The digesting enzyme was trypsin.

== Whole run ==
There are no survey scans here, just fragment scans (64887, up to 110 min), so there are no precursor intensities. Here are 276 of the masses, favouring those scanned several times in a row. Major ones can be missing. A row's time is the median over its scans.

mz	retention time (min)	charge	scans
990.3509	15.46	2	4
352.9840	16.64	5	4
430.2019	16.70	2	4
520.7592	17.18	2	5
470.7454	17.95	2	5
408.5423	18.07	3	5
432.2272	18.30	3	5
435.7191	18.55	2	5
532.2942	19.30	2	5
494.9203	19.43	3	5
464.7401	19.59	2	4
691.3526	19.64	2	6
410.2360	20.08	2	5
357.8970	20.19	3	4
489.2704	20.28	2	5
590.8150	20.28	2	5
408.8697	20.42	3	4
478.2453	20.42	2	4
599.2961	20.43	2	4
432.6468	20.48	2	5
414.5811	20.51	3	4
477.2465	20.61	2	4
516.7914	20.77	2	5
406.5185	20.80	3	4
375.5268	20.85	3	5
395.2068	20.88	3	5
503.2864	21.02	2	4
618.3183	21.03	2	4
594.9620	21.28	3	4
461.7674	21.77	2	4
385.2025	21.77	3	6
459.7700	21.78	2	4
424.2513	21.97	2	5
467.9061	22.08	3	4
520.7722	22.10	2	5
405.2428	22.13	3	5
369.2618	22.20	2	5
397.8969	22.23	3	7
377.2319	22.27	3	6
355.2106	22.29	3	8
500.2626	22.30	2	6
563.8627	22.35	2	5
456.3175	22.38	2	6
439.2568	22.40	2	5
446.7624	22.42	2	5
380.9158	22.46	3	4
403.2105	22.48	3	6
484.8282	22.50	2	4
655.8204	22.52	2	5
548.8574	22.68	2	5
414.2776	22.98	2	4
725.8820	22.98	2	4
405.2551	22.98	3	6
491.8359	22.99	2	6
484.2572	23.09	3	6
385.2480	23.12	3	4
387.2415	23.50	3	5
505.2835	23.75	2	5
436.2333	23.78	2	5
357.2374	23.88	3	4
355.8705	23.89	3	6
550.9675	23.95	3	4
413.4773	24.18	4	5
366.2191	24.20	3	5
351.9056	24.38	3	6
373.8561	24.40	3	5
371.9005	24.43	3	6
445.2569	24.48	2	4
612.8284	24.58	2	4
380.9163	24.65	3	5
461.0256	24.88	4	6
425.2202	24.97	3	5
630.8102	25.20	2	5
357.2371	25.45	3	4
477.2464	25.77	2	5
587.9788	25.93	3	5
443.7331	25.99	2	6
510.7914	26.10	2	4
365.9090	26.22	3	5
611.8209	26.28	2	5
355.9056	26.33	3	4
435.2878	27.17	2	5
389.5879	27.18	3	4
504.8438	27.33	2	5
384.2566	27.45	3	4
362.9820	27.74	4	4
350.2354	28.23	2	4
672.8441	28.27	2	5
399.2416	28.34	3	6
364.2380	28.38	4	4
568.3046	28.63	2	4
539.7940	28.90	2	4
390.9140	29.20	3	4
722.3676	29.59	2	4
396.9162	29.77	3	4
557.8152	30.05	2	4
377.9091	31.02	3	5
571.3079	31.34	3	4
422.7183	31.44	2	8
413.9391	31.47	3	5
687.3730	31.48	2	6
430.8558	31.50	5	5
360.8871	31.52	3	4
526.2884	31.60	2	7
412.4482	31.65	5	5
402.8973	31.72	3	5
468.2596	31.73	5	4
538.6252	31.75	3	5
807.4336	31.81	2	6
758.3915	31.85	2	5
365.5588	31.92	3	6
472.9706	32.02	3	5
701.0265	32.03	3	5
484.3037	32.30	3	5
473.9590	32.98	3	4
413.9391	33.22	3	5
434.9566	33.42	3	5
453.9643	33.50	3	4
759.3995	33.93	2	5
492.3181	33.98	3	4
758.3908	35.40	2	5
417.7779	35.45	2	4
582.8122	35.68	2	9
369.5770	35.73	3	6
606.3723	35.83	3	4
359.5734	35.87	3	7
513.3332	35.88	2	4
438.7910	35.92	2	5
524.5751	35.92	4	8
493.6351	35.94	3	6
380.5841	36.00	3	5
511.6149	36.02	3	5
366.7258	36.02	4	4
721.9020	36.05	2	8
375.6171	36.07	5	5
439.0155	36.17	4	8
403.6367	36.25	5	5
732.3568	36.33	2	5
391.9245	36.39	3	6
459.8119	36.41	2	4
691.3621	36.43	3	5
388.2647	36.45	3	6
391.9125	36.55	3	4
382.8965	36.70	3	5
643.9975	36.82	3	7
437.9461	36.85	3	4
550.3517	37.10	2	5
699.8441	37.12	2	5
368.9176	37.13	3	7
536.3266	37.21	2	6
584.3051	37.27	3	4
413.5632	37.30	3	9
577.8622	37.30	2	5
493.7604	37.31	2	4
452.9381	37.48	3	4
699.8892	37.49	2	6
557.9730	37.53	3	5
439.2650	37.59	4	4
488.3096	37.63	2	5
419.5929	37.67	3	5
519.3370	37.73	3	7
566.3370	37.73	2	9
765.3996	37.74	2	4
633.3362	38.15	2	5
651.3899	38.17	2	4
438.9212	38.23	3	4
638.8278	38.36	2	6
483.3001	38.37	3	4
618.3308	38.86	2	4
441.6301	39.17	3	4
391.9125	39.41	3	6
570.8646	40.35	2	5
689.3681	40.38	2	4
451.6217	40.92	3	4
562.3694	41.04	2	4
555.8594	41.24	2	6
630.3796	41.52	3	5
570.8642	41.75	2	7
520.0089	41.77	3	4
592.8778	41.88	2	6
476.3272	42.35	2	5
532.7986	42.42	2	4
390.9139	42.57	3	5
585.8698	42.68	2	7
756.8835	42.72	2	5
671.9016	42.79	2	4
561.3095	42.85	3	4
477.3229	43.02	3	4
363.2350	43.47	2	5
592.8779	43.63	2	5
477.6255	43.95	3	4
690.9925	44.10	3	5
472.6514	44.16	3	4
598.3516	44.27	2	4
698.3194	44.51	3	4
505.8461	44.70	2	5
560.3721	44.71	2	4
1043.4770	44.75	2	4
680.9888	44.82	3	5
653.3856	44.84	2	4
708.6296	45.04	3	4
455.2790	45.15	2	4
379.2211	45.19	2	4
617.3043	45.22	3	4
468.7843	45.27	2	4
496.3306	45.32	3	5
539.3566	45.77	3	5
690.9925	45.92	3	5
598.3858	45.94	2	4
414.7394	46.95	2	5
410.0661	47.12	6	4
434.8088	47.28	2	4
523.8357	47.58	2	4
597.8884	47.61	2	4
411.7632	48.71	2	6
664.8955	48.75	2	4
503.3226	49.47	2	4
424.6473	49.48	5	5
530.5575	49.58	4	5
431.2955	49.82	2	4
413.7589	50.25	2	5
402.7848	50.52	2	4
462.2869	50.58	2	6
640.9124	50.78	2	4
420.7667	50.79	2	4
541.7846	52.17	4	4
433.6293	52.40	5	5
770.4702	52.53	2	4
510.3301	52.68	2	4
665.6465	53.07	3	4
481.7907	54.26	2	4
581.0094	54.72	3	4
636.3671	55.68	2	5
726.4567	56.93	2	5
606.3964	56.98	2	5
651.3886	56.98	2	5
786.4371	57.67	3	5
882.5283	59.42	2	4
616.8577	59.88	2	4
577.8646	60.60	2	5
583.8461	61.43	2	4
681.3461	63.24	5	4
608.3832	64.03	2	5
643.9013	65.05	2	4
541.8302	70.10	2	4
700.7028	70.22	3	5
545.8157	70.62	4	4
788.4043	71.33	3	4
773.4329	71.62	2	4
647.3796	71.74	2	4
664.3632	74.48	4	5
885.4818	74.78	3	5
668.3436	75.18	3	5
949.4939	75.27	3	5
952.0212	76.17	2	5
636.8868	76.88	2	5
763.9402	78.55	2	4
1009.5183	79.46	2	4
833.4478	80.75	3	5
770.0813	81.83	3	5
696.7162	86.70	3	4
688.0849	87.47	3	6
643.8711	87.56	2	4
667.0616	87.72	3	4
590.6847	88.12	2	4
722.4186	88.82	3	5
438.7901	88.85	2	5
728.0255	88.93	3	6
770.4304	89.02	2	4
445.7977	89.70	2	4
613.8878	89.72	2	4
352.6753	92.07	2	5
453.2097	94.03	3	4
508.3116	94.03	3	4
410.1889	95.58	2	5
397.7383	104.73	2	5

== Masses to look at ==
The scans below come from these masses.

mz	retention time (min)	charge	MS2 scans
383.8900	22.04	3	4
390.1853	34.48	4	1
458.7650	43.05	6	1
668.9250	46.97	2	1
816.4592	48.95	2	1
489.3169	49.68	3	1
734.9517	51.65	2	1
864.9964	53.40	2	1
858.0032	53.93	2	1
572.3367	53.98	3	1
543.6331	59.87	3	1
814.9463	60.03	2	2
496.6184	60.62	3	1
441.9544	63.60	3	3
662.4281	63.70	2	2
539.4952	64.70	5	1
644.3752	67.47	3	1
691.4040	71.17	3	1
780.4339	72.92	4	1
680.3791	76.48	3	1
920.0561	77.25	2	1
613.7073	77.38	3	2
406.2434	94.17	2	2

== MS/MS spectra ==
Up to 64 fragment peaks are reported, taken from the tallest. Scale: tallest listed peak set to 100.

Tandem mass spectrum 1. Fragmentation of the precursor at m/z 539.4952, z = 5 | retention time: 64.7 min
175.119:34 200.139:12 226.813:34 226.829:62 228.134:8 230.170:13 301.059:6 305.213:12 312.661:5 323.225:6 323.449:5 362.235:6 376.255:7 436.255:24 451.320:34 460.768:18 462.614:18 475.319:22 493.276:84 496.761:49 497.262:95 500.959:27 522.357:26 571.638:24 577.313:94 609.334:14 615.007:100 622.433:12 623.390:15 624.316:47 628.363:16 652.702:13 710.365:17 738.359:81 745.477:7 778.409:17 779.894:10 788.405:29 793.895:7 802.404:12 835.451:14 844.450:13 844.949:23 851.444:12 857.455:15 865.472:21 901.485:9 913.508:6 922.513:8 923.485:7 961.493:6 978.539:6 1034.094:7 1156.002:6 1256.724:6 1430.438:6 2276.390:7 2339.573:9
Suggested sequence: (tmtpro)-MGMNIINDDITGRVHK(tmtpro)DR [95%]
Matched peaks: y1 = 175.119; int NI-CO = 200.139; int NI = 228.134; tag ion = 305.213; b1 = 436.255; y9+++ = 462.614; b2 = 493.276; y10+++ = 500.959; y12+++ = 577.313; y13+++ = 615.007; b3 = 624.316; y8-NH3++ = 628.363; y14+++ = 652.702; a4 = 710.365; b4 = 738.359; b5 = 851.444; y12++ = 865.472

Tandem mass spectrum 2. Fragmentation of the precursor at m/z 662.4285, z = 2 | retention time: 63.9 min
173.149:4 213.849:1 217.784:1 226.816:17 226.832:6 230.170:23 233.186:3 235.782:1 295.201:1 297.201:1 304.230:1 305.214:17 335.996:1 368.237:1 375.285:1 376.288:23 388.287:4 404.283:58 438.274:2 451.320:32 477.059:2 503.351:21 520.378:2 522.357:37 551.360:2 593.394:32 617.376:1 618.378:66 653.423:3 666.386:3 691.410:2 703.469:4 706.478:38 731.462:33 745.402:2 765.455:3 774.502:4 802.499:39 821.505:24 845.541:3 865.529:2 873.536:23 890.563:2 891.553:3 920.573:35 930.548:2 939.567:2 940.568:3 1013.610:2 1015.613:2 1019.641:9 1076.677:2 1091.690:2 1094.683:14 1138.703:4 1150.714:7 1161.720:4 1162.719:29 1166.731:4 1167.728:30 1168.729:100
Suggested sequence: (tmtpro)-VVDLAAK(tmtpro) [99%]
Matched peaks: tag ion = 305.214; a1 = 376.288; b1 = 404.283; y1 = 451.320; b2 = 503.351; y2 = 522.357; y3 = 593.394; b3 = 618.378; precursor-H2O++ = 653.423; a4 = 703.469; y4 = 706.478; b4 = 731.462; a5 = 774.502; b5 = 802.499; y5 = 821.505; a6 = 845.541; b6 = 873.536; y6 = 920.573

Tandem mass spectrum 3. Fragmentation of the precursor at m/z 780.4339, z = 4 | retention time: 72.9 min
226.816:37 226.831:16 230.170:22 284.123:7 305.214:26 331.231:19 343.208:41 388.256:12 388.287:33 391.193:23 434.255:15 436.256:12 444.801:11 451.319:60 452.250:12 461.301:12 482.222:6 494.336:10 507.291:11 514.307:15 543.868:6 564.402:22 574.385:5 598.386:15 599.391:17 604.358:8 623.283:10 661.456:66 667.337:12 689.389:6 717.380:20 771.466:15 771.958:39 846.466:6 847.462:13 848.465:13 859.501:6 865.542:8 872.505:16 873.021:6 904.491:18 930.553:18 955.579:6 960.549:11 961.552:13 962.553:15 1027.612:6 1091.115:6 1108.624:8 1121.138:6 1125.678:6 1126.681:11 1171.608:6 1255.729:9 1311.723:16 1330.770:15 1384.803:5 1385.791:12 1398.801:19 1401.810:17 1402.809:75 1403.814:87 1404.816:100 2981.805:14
Suggested sequence: (tmtpro)-M(ox)TNNPPSAQ(deam)IK(tmtpro)PGEYGFPLK(tmtpro) [75%]; alternatively (tmtpro)-M(ox)TNNPPSAQIK(tmtpro)PGEYGFPLK(tmtpro) via the M+1 peak [5%]
Matched peaks (first sequence): int PGE = 284.123; tag ion = 305.214; y3++ = 331.231; y1 = 451.319; b1 = 452.250; int PPSAQ(deam) = 482.222; y2 = 564.402; y3 = 661.456; b3 = 667.337; b4-CH4SO = 717.380; y5 = 865.542; b11++ = 904.491; int PSAQ(deam)IK(tmtpro) = 930.553; y15++ = 1121.138; y9 = 1311.723

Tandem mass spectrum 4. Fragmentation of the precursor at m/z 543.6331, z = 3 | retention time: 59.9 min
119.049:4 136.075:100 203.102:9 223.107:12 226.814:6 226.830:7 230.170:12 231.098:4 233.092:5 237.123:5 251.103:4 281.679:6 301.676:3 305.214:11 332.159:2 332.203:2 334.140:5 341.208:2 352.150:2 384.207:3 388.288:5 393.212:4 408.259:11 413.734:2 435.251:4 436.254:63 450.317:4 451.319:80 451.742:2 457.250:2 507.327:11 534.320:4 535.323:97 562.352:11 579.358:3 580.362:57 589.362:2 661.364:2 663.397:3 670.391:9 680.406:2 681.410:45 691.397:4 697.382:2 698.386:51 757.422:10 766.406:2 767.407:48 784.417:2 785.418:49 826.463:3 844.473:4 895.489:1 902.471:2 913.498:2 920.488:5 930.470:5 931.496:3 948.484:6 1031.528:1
Suggested sequence: (tmtpro)-MVYSYTEK(tmtpro) [99%]
Matched peaks: Y immonium = 136.075; int TE-CO = 203.102; int YS-CO = 223.107; int TE = 231.098; int YS-H2O = 233.092; int YS = 251.103; y2-H2O++ = 281.679; tag ion = 305.214; y3-H2O++ = 332.203; int SYT-H2O = 334.140; y3++ = 341.208; int SYT = 352.150; a1 = 408.259; y4-H2O++ = 413.734; b1 = 436.254; y1 = 451.319; y5-H2O++ = 457.250; a2 = 507.327; b2 = 535.323; y2-H2O = 562.352; y2 = 580.362; y3-H2O = 663.397; a3 = 670.391; y3 = 681.410; b3 = 698.386; a4 = 757.422; b4-H2O = 767.407; b4 = 785.418; y4-H2O = 826.463; y4 = 844.473; y5-H2O = 913.498; a5 = 920.488; b5-H2O = 930.470; b5 = 948.484

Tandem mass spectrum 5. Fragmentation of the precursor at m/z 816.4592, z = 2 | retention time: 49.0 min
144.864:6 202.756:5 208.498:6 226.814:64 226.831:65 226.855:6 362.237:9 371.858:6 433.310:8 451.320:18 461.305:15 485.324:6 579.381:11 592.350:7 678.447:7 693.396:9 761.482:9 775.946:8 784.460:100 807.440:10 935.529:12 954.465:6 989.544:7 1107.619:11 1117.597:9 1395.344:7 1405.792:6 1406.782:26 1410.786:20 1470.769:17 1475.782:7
Suggested sequence: (tmtpro)-GVMTNM(ox)VQK(tmtpro) [99%]
Matched peaks: b1 = 362.237; a2 = 433.310; y1 = 451.320; b2 = 461.305; y2 = 579.381; b3 = 592.350; y3 = 678.447; b4 = 693.396; y4-CH4SO = 761.482; precursor-CH4SO++ = 784.460; b5 = 807.440; b6 = 954.465; b7-CH4SO = 989.544; y7-CH4SO = 1107.619; b8-CH4SO = 1117.597

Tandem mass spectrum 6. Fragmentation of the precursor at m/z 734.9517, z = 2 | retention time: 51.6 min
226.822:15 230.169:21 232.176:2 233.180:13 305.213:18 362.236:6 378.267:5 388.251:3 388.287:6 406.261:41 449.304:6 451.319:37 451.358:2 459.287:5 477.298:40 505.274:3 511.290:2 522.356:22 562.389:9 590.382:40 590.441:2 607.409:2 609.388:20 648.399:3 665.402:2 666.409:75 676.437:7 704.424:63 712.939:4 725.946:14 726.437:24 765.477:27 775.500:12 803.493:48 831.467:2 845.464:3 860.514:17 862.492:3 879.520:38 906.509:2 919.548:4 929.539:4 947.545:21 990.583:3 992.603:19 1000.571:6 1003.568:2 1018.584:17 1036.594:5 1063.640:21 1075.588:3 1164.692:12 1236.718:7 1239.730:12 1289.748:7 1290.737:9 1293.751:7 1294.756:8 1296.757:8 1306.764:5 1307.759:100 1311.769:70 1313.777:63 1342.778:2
Suggested sequence: (tmtpro)-TALNVGSAK(tmtpro) [99%]
Matched peaks: tag ion = 305.213; a1 = 378.267; b1 = 406.261; a2 = 449.304; y1 = 451.319; b2-H2O = 459.287; b2 = 477.298; y2 = 522.356; a3 = 562.389; b3 = 590.382; y3 = 609.388; y4-H2O = 648.399; y4 = 666.409; b4 = 704.424; precursor-H2O++ = 725.946; precursor-NH3++ = 726.437; y5 = 765.477; a5 = 775.500; b5 = 803.493; b6 = 860.514; y6-NH3 = 862.492; y6 = 879.520; a7 = 919.548; b7-H2O = 929.539; b7 = 947.545; a8 = 990.583; y7 = 992.603; b8-H2O = 1000.571; b8 = 1018.584; y8 = 1063.640

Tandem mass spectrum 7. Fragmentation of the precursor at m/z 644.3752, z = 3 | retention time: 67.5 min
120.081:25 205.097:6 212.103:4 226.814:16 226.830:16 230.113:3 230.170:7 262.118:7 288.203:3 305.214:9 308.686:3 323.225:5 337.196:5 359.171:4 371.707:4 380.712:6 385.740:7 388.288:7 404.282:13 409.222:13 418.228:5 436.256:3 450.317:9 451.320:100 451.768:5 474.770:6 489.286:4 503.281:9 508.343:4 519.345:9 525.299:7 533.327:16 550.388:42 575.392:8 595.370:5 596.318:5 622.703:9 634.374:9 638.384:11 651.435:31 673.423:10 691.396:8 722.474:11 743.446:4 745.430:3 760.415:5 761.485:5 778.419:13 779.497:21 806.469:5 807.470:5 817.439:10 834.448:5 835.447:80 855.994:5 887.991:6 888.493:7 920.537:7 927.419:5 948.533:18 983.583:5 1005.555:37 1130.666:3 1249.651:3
Suggested sequence: (tmtpro)-VETGSGIGFGATVK(tmtpro) [99%]
Matched peaks: F immonium = 120.081; int GF = 205.097; int GAT-H2O = 212.103; int GAT = 230.113; int GFG = 262.118; tag ion = 305.214; b1 = 404.282; y1 = 451.320; b2 = 533.327; y2 = 550.388; b3 = 634.374; y3 = 651.435; b4 = 691.396; y4 = 722.474; b5-H2O = 760.415; y5-H2O = 761.485; y5 = 779.497; b6-H2O = 817.439; b6 = 835.447; a7 = 920.537; b7 = 948.533; y7 = 983.583; b8 = 1005.555

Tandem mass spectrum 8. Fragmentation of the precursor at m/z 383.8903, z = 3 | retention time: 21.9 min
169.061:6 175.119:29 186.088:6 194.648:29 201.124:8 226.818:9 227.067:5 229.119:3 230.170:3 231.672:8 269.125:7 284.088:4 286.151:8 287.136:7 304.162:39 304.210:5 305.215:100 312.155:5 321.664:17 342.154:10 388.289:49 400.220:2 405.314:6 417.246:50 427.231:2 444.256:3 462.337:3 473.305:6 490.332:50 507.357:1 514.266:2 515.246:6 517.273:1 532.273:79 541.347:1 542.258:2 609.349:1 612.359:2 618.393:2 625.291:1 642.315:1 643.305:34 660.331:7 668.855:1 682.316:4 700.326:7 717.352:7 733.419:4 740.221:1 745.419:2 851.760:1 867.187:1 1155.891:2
Suggested sequence: K(tmtpro)GQDIER [95%]
Matched peaks: y1 = 175.119; int GQ = 186.088; int DI-CO = 201.124; int DI = 229.119; y2-H2O = 286.151; y2-NH3 = 287.136; y2 = 304.162; tag ion = 305.215; y5-H2O++ = 321.664; y3-NH3 = 400.220; a1 = 405.314; y3 = 417.246; a2 = 462.337; b2-NH3 = 473.305; b2 = 490.332; y4-H2O = 514.266; y4-NH3 = 515.246; y4 = 532.273; b3 = 618.393; y5-H2O = 642.315; y5-NH3 = 643.305; y5 = 660.331; y6-NH3 = 700.326; y6 = 717.352; b4 = 733.419

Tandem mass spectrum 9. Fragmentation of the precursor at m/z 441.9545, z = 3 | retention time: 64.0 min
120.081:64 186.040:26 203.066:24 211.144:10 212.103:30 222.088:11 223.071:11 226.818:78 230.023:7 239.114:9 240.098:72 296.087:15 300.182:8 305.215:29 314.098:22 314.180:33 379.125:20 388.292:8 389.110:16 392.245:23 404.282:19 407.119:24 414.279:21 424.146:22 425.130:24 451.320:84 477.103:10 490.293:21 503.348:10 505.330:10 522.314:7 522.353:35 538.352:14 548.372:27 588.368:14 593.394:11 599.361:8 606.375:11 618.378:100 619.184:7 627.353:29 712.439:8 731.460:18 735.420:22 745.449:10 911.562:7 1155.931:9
Same neutral mass as scan 2, in a different charge state and at about the same time. Recurring here: scan 2's b1, b2, b3, b4, y1, y2 and y3.
Suggested sequence: (tmtpro)-VVDLAAK(tmtpro) [98%]
Matched peaks: tag ion = 305.215; b1 = 404.282; y1 = 451.320; b2 = 503.348; y2-NH3 = 505.330; y2 = 522.353; y3 = 593.394; b3 = 618.378; b4 = 731.460

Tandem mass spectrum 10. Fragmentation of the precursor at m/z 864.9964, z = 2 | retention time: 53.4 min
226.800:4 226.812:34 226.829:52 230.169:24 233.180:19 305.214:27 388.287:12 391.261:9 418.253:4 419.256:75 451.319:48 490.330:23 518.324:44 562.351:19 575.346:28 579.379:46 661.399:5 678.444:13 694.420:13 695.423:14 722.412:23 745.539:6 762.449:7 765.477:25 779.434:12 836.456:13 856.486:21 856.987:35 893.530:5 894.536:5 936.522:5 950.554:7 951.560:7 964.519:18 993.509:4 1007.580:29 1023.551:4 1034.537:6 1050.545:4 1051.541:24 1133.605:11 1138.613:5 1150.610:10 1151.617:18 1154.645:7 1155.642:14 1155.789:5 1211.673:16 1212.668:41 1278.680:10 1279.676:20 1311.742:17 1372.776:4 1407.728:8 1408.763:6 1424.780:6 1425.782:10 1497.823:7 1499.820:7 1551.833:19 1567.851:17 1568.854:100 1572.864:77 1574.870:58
Suggested sequence: (tmtpro)-NVGFGGQSVQK(tmtpro) [99%]
Matched peaks: tag ion = 305.214; a1 = 391.261; b1 = 419.256; y1 = 451.319; a2 = 490.330; b2 = 518.324; y2-NH3 = 562.351; b3 = 575.346; y2 = 579.379; y3 = 678.444; a4 = 694.420; b4 = 722.412; y4 = 765.477; b5 = 779.434; b6 = 836.456; precursor-NH3++ = 856.486; precursor-NH3++ isotope = 856.987; y5 = 893.530; y5 isotope = 894.536; a7 = 936.522; y6 = 950.554; y6 isotope = 951.560; b7 = 964.519; y7 = 1007.580; a8 = 1023.551; b8 = 1051.541; b9 = 1150.610; y8 = 1154.645; y9 = 1211.673; b10 = 1278.680

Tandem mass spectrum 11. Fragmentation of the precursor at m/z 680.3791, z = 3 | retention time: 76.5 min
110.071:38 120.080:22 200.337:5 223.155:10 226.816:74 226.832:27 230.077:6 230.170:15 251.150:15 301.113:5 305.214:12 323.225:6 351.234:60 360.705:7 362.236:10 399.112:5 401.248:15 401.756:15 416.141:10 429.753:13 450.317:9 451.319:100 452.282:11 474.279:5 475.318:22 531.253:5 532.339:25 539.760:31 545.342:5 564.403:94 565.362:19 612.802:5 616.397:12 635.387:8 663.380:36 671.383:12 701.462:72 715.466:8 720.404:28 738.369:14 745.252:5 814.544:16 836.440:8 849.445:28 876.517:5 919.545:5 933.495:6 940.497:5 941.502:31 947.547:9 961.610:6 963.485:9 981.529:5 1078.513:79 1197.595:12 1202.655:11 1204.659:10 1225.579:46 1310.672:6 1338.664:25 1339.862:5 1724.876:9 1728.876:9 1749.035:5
Suggested sequence: (tmtpro)-GLGMGENDFIHLK(tmtpro) [99%]
Matched peaks: H immonium = 110.071; F immonium = 120.080; int IH-CO = 223.155; int ND = 230.077; int IH = 251.150; int GEN = 301.113; tag ion = 305.214; y3++ = 351.234; b1 = 362.236; int GEND = 416.141; y1 = 451.319; b2 = 475.318; b3 = 532.339; y2 = 564.403; a4 = 635.387; b4 = 663.380; y3 = 701.462; b5 = 720.404; b11++ = 738.369; y4 = 814.544; b6 = 849.445; y5 = 961.610; b7 = 963.485; b8 = 1078.513; b9 = 1225.579; a10 = 1310.672; b10 = 1338.664

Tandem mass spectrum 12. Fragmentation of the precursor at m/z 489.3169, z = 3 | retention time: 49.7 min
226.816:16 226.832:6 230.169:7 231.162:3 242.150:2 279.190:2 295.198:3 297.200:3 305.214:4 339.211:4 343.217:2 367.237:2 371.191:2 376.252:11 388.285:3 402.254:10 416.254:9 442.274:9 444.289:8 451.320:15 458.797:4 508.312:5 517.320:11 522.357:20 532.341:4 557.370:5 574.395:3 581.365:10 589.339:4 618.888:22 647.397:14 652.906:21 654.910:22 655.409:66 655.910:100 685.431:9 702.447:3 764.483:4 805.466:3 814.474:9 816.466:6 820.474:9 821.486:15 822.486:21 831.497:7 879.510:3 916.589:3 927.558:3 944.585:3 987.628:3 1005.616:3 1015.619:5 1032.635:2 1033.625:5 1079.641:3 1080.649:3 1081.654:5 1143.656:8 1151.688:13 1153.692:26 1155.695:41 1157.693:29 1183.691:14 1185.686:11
Suggested sequence: (tmtpro)-RLQELAK(tmtpro) [95%]
Matched peaks: b1++ = 231.162; b2-NH3++ = 279.190; tag ion = 305.214; b3-NH3++ = 343.217; b4++ = 416.254; y1 = 451.320; b6++ = 508.312; y2 = 522.357; b2-NH3 = 557.370; b2 = 574.395; b3-NH3 = 685.431; b3 = 702.447; y4 = 764.483; b4-NH3 = 814.474; b4 = 831.497; a5 = 916.589; b5-NH3 = 927.558; b5 = 944.585; y6-H2O = 987.628; y6 = 1005.616; b6 = 1015.619

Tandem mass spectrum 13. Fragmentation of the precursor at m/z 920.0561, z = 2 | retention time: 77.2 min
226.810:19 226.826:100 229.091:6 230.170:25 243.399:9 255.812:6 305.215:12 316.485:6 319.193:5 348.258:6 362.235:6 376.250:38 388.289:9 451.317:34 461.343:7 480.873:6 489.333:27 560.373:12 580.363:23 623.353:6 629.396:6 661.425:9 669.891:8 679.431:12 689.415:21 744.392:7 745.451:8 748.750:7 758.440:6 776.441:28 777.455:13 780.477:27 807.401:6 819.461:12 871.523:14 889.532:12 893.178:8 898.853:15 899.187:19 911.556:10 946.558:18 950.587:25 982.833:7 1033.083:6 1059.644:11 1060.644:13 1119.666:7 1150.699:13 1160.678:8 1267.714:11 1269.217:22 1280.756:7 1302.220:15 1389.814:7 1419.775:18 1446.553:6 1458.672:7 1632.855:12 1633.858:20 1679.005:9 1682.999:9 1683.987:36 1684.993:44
Suggested sequence: (tmtpro)-ALAESIGITVEK(tmtpro) [99%]
Matched peaks: tag ion = 305.215; a1 = 348.258; b1 = 376.250; y1 = 451.317; a2 = 461.343; b2 = 489.333; b3 = 560.373; y2 = 580.363; y3-H2O = 661.425; y3 = 679.431; b4 = 689.415; b5-H2O = 758.440; b5 = 776.441; y4 = 780.477; b6-H2O = 871.523; b6 = 889.532; precursor-NH3++ = 911.556; b7 = 946.558; y6 = 950.587; b8 = 1059.644; b8 isotope = 1060.644; y8 = 1150.699; b9 = 1160.678

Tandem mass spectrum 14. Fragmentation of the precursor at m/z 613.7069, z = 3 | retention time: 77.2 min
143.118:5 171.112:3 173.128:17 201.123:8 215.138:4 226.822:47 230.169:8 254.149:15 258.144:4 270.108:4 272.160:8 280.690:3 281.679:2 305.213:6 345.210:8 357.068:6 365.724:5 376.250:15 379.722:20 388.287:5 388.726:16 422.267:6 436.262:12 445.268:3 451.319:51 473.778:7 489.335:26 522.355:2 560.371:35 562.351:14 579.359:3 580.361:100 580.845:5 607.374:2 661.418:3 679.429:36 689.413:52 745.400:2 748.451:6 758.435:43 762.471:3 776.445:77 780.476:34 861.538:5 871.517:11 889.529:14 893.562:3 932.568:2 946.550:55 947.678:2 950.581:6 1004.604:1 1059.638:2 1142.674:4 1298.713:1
The same neutral mass as scan 13, at another charge and at about the same time. Shared peaks include that scan's b6, b7, b8, y1, y2, y3, y4 and y6.
Suggested sequence: (tmtpro)-ALAESIGITVEK(tmtpro) [99%]
Matched peaks: int IG-CO = 143.118; int IG = 171.112; int SI-CO = 173.128; int SI = 201.123; int IT = 215.138; int GIT-H2O = 254.149; int SIG = 258.144; int GIT = 272.160; y2-H2O++ = 281.679; tag ion = 305.213; b1 = 376.250; y1 = 451.319; b2 = 489.335; b3 = 560.371; y2-H2O = 562.351; y2 = 580.361; y3-H2O = 661.418; y3 = 679.429; b4 = 689.413; a5 = 748.451; b5-H2O = 758.435; y4-H2O = 762.471; b5 = 776.445; y4 = 780.476; a6 = 861.538; b6-H2O = 871.517; b6 = 889.529; y5 = 893.562; y6-H2O = 932.568; b7 = 946.550; y6 = 950.581; b8 = 1059.638; b9-H2O = 1142.674

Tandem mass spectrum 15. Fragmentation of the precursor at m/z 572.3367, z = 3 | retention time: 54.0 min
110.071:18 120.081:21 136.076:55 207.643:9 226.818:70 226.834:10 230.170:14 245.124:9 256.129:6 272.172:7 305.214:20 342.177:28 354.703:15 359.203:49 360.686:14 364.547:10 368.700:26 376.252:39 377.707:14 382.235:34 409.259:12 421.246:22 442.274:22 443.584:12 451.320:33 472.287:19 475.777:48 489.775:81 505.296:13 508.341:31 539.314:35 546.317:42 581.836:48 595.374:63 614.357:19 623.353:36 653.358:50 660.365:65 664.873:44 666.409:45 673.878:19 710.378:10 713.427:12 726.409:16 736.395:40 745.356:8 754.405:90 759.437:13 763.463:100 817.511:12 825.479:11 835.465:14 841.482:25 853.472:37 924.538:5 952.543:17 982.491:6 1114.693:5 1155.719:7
Suggested sequence: (tmtpro)-AYNTVVPASGK(tmtpro) [99%]
Matched peaks: Y immonium = 136.076; int PAS = 256.129; tag ion = 305.214; b1 = 376.252; y5++ = 382.235; y1 = 451.320; y2 = 508.341; b2 = 539.314; y3 = 595.374; b3 = 653.358; y4 = 666.409; a4 = 726.409; b4-H2O = 736.395; b4 = 754.405; y5 = 763.463; a5 = 825.479; b5-H2O = 835.465; b5 = 853.472; b6 = 952.543

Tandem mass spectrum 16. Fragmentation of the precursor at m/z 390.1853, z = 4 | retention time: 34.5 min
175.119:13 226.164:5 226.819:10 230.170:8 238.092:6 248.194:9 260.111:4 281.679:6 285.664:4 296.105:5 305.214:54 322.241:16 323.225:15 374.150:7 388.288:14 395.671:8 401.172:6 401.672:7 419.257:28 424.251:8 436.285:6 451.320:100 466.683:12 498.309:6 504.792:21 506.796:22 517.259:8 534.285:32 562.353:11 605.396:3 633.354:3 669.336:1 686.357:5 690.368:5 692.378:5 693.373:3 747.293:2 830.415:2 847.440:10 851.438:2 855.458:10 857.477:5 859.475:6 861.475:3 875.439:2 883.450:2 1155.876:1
Suggested sequence: unidentified

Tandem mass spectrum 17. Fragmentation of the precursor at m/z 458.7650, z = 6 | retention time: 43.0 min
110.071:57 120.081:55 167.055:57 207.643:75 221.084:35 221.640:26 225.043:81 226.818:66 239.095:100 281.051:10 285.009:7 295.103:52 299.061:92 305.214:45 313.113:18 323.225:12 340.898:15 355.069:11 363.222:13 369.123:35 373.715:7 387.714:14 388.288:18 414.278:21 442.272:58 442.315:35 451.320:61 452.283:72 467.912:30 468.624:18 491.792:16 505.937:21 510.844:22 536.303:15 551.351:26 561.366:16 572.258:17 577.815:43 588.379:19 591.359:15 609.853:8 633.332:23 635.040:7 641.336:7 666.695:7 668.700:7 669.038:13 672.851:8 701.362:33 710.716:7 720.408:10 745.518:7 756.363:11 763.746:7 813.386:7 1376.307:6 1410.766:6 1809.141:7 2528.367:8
Suggested sequence: (tmtpro)-HFGQAIRDDGPQTHK(tmtpro)K(tmtpro) [99%]
Matched peaks: H immonium = 110.071; F immonium = 120.081; b1++ = 221.640; tag ion = 305.214; y3+++ = 340.898; b4++ = 387.714; a1 = 414.278; b1 = 442.272; y2++ = 442.315; y1 = 451.320; b10+++ = 467.912; y7+++ = 468.624; y3++ = 510.844; y4++ = 561.366; y11+++ = 635.040; b9++ = 672.851; b10++ = 701.362; y14+++ = 720.408

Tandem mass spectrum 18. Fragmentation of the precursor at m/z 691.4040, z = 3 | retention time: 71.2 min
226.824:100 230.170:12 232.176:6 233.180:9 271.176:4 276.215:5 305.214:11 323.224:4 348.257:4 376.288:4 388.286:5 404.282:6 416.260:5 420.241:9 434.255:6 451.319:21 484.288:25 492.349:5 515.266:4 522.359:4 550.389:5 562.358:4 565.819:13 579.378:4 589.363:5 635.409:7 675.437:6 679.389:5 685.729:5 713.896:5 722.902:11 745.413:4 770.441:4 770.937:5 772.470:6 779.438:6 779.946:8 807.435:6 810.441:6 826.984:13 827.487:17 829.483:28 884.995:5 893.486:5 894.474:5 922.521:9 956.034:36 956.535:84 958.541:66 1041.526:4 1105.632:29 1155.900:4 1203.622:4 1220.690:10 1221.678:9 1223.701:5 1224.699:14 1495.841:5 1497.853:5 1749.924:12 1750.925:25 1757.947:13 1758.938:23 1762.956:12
Suggested sequence: (tmtpro)-DK(tmtpro)DYLGGSIVAGLR [99%]
Matched peaks: y2-NH3 = 271.176; tag ion = 305.214; y4 = 416.260; b1 = 420.241; b3++ = 484.288; b4++ = 565.819; b7++ = 679.389; precursor-NH3+++ = 685.729; b8-H2O++ = 713.896; b8++ = 722.902; b9-H2O++ = 770.441; b9-H2O++ isotope = 770.937; y8 = 772.470; b9++ = 779.438; b9++ isotope = 779.946; y13++ = 826.984; y13++ isotope = 827.487; y9 = 829.483; y11 = 1105.632; y12-NH3 = 1203.622

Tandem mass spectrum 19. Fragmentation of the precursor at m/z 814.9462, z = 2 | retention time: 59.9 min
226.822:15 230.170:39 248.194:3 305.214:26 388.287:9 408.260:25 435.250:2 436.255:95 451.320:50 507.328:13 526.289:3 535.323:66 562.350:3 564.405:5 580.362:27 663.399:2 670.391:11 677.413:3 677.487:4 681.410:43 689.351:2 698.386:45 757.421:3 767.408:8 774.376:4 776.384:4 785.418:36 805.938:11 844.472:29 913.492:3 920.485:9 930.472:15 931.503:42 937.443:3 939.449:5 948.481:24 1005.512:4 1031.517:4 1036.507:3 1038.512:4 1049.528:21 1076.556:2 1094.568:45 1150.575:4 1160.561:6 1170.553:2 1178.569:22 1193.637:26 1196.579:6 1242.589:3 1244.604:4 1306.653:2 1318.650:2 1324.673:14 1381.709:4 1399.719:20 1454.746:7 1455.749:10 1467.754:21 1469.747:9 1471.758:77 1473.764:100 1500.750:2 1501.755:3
The same neutral mass as scan 4, at another charge and at about the same time. Shared peaks include that scan's b2, b3, b4, b5, y1, y2, y3 and y4.
Suggested sequence: (tmtpro)-MVYSYTEK(tmtpro) [99%]
Matched peaks: tag ion = 305.214; a1 = 408.260; b1 = 436.255; y1 = 451.320; a2 = 507.328; b2 = 535.323; y2-H2O = 562.350; y2 = 580.362; y3-H2O = 663.399; a3 = 670.391; y3 = 681.410; b3 = 698.386; a4 = 757.421; b4-H2O = 767.408; b4 = 785.418; precursor-H2O++ = 805.938; y4 = 844.472; y5-H2O = 913.492; a5 = 920.485; b5-H2O = 930.472; y5 = 931.503; b5 = 948.481; b6-H2O = 1031.517; b6 = 1049.528; y6-H2O = 1076.556; y6 = 1094.568; a7 = 1150.575; b7-H2O = 1160.561; b7 = 1178.569; y7 = 1193.637

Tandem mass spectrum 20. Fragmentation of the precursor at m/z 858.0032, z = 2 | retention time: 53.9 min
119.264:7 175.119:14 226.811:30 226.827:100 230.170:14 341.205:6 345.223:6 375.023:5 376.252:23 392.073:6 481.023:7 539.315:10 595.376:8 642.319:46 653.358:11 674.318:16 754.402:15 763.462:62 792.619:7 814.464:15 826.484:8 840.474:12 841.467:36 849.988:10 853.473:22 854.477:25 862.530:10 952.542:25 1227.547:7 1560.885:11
Same neutral mass as scan 15, in a different charge state and at about the same time. Shared peaks include that scan's b1, b2, b3, b4, b5, b6, y3 and y5.
Suggested sequence: (tmtpro)-AYNTVVPASGK(tmtpro) [99%]
Matched peaks: b1 = 376.252; b2 = 539.315; y3 = 595.376; b3 = 653.358; b4 = 754.402; y5 = 763.462; b5 = 853.473; y6 = 862.530; b6 = 952.542

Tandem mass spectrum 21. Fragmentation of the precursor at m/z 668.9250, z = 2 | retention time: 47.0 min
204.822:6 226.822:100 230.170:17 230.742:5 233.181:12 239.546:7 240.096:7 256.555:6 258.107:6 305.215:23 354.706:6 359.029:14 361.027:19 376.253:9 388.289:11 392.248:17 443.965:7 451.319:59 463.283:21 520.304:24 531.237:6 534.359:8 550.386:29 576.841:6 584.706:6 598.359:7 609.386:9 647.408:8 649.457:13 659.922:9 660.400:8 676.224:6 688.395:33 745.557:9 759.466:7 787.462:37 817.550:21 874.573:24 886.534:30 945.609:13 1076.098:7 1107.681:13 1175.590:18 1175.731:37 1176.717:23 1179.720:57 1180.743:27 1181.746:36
Suggested sequence: (tmtpro)-SAGPAVVK(tmtpro) [99%]
Matched peaks: tag ion = 305.215; b1 = 392.248; y1 = 451.319; b2 = 463.283; b3 = 520.304; y2 = 550.386; y3 = 649.457; precursor-H2O++ = 659.922; a5 = 660.400; b5 = 688.395; a6 = 759.466; b6 = 787.462; y5 = 817.550; y6 = 874.573; b7 = 886.534; y7 = 945.609

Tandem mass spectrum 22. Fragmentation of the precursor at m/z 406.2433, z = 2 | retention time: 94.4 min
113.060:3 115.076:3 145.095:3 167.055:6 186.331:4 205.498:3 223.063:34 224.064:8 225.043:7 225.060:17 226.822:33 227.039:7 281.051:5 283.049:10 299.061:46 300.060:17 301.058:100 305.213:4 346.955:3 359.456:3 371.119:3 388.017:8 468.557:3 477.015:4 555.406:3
Suggested sequence: unassigned

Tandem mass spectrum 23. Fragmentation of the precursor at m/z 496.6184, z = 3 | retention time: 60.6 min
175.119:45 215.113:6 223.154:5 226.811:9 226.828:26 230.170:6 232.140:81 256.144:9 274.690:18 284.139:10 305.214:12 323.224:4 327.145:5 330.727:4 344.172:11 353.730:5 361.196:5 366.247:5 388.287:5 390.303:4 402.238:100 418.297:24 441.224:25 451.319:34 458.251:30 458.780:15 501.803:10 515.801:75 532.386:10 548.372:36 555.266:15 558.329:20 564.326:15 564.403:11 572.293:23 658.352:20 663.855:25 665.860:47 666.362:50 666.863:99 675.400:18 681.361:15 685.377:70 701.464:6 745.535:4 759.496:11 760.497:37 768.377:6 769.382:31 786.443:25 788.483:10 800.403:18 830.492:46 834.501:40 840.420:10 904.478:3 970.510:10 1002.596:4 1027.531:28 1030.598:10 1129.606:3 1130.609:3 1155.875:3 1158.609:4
Suggested sequence: (tmtpro)-RGGLDINPWR [99%]
Matched peaks: y1 = 175.119; tag ion = 305.214; y2-NH3 = 344.172; y2 = 361.196; b5++ = 402.238; y3-NH3 = 441.224; y3 = 458.251; b6++ = 458.780; b7++ = 515.801; y4-NH3 = 555.266; b3-NH3 = 558.329; b8++ = 564.326; y4 = 572.293; y5 = 685.377; b5-NH3 = 786.443; y6 = 800.403; y8 = 970.510; a7 = 1002.596; y9 = 1027.531; b7 = 1030.598

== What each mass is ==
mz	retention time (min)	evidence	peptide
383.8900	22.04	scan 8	K(tmtpro)GQDIER
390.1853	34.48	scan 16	not assigned
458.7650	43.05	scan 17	(tmtpro)-HFGQAIRDDGPQTHK(tmtpro)K(tmtpro)
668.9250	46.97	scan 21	(tmtpro)-SAGPAVVK(tmtpro)
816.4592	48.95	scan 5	(tmtpro)-GVMTNM(ox)VQK(tmtpro)
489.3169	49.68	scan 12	(tmtpro)-RLQELAK(tmtpro)
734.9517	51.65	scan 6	(tmtpro)-TALNVGSAK(tmtpro)
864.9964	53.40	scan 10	(tmtpro)-NVGFGGQSVQK(tmtpro)
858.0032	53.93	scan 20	(tmtpro)-AYNTVVPASGK(tmtpro)
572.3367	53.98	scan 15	(tmtpro)-AYNTVVPASGK(tmtpro)
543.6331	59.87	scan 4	(tmtpro)-MVYSYTEK(tmtpro)
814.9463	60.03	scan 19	(tmtpro)-MVYSYTEK(tmtpro)
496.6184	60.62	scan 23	(tmtpro)-RGGLDINPWR
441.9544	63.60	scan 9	(tmtpro)-VVDLAAK(tmtpro)
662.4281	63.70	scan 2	(tmtpro)-VVDLAAK(tmtpro)
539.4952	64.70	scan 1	(tmtpro)-MGMNIINDDITGRVHK(tmtpro)DR
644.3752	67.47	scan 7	(tmtpro)-VETGSGIGFGATVK(tmtpro)
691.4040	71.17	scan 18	(tmtpro)-DK(tmtpro)DYLGGSIVAGLR
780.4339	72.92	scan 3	(tmtpro)-M(ox)TNNPPSAQ(deam)IK(tmtpro)PGEYGFPLK(tmtpro) (uncertain)
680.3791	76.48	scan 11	(tmtpro)-GLGMGENDFIHLK(tmtpro)
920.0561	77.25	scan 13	(tmtpro)-ALAESIGITVEK(tmtpro)
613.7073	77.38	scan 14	(tmtpro)-ALAESIGITVEK(tmtpro)
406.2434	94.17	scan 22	not assigned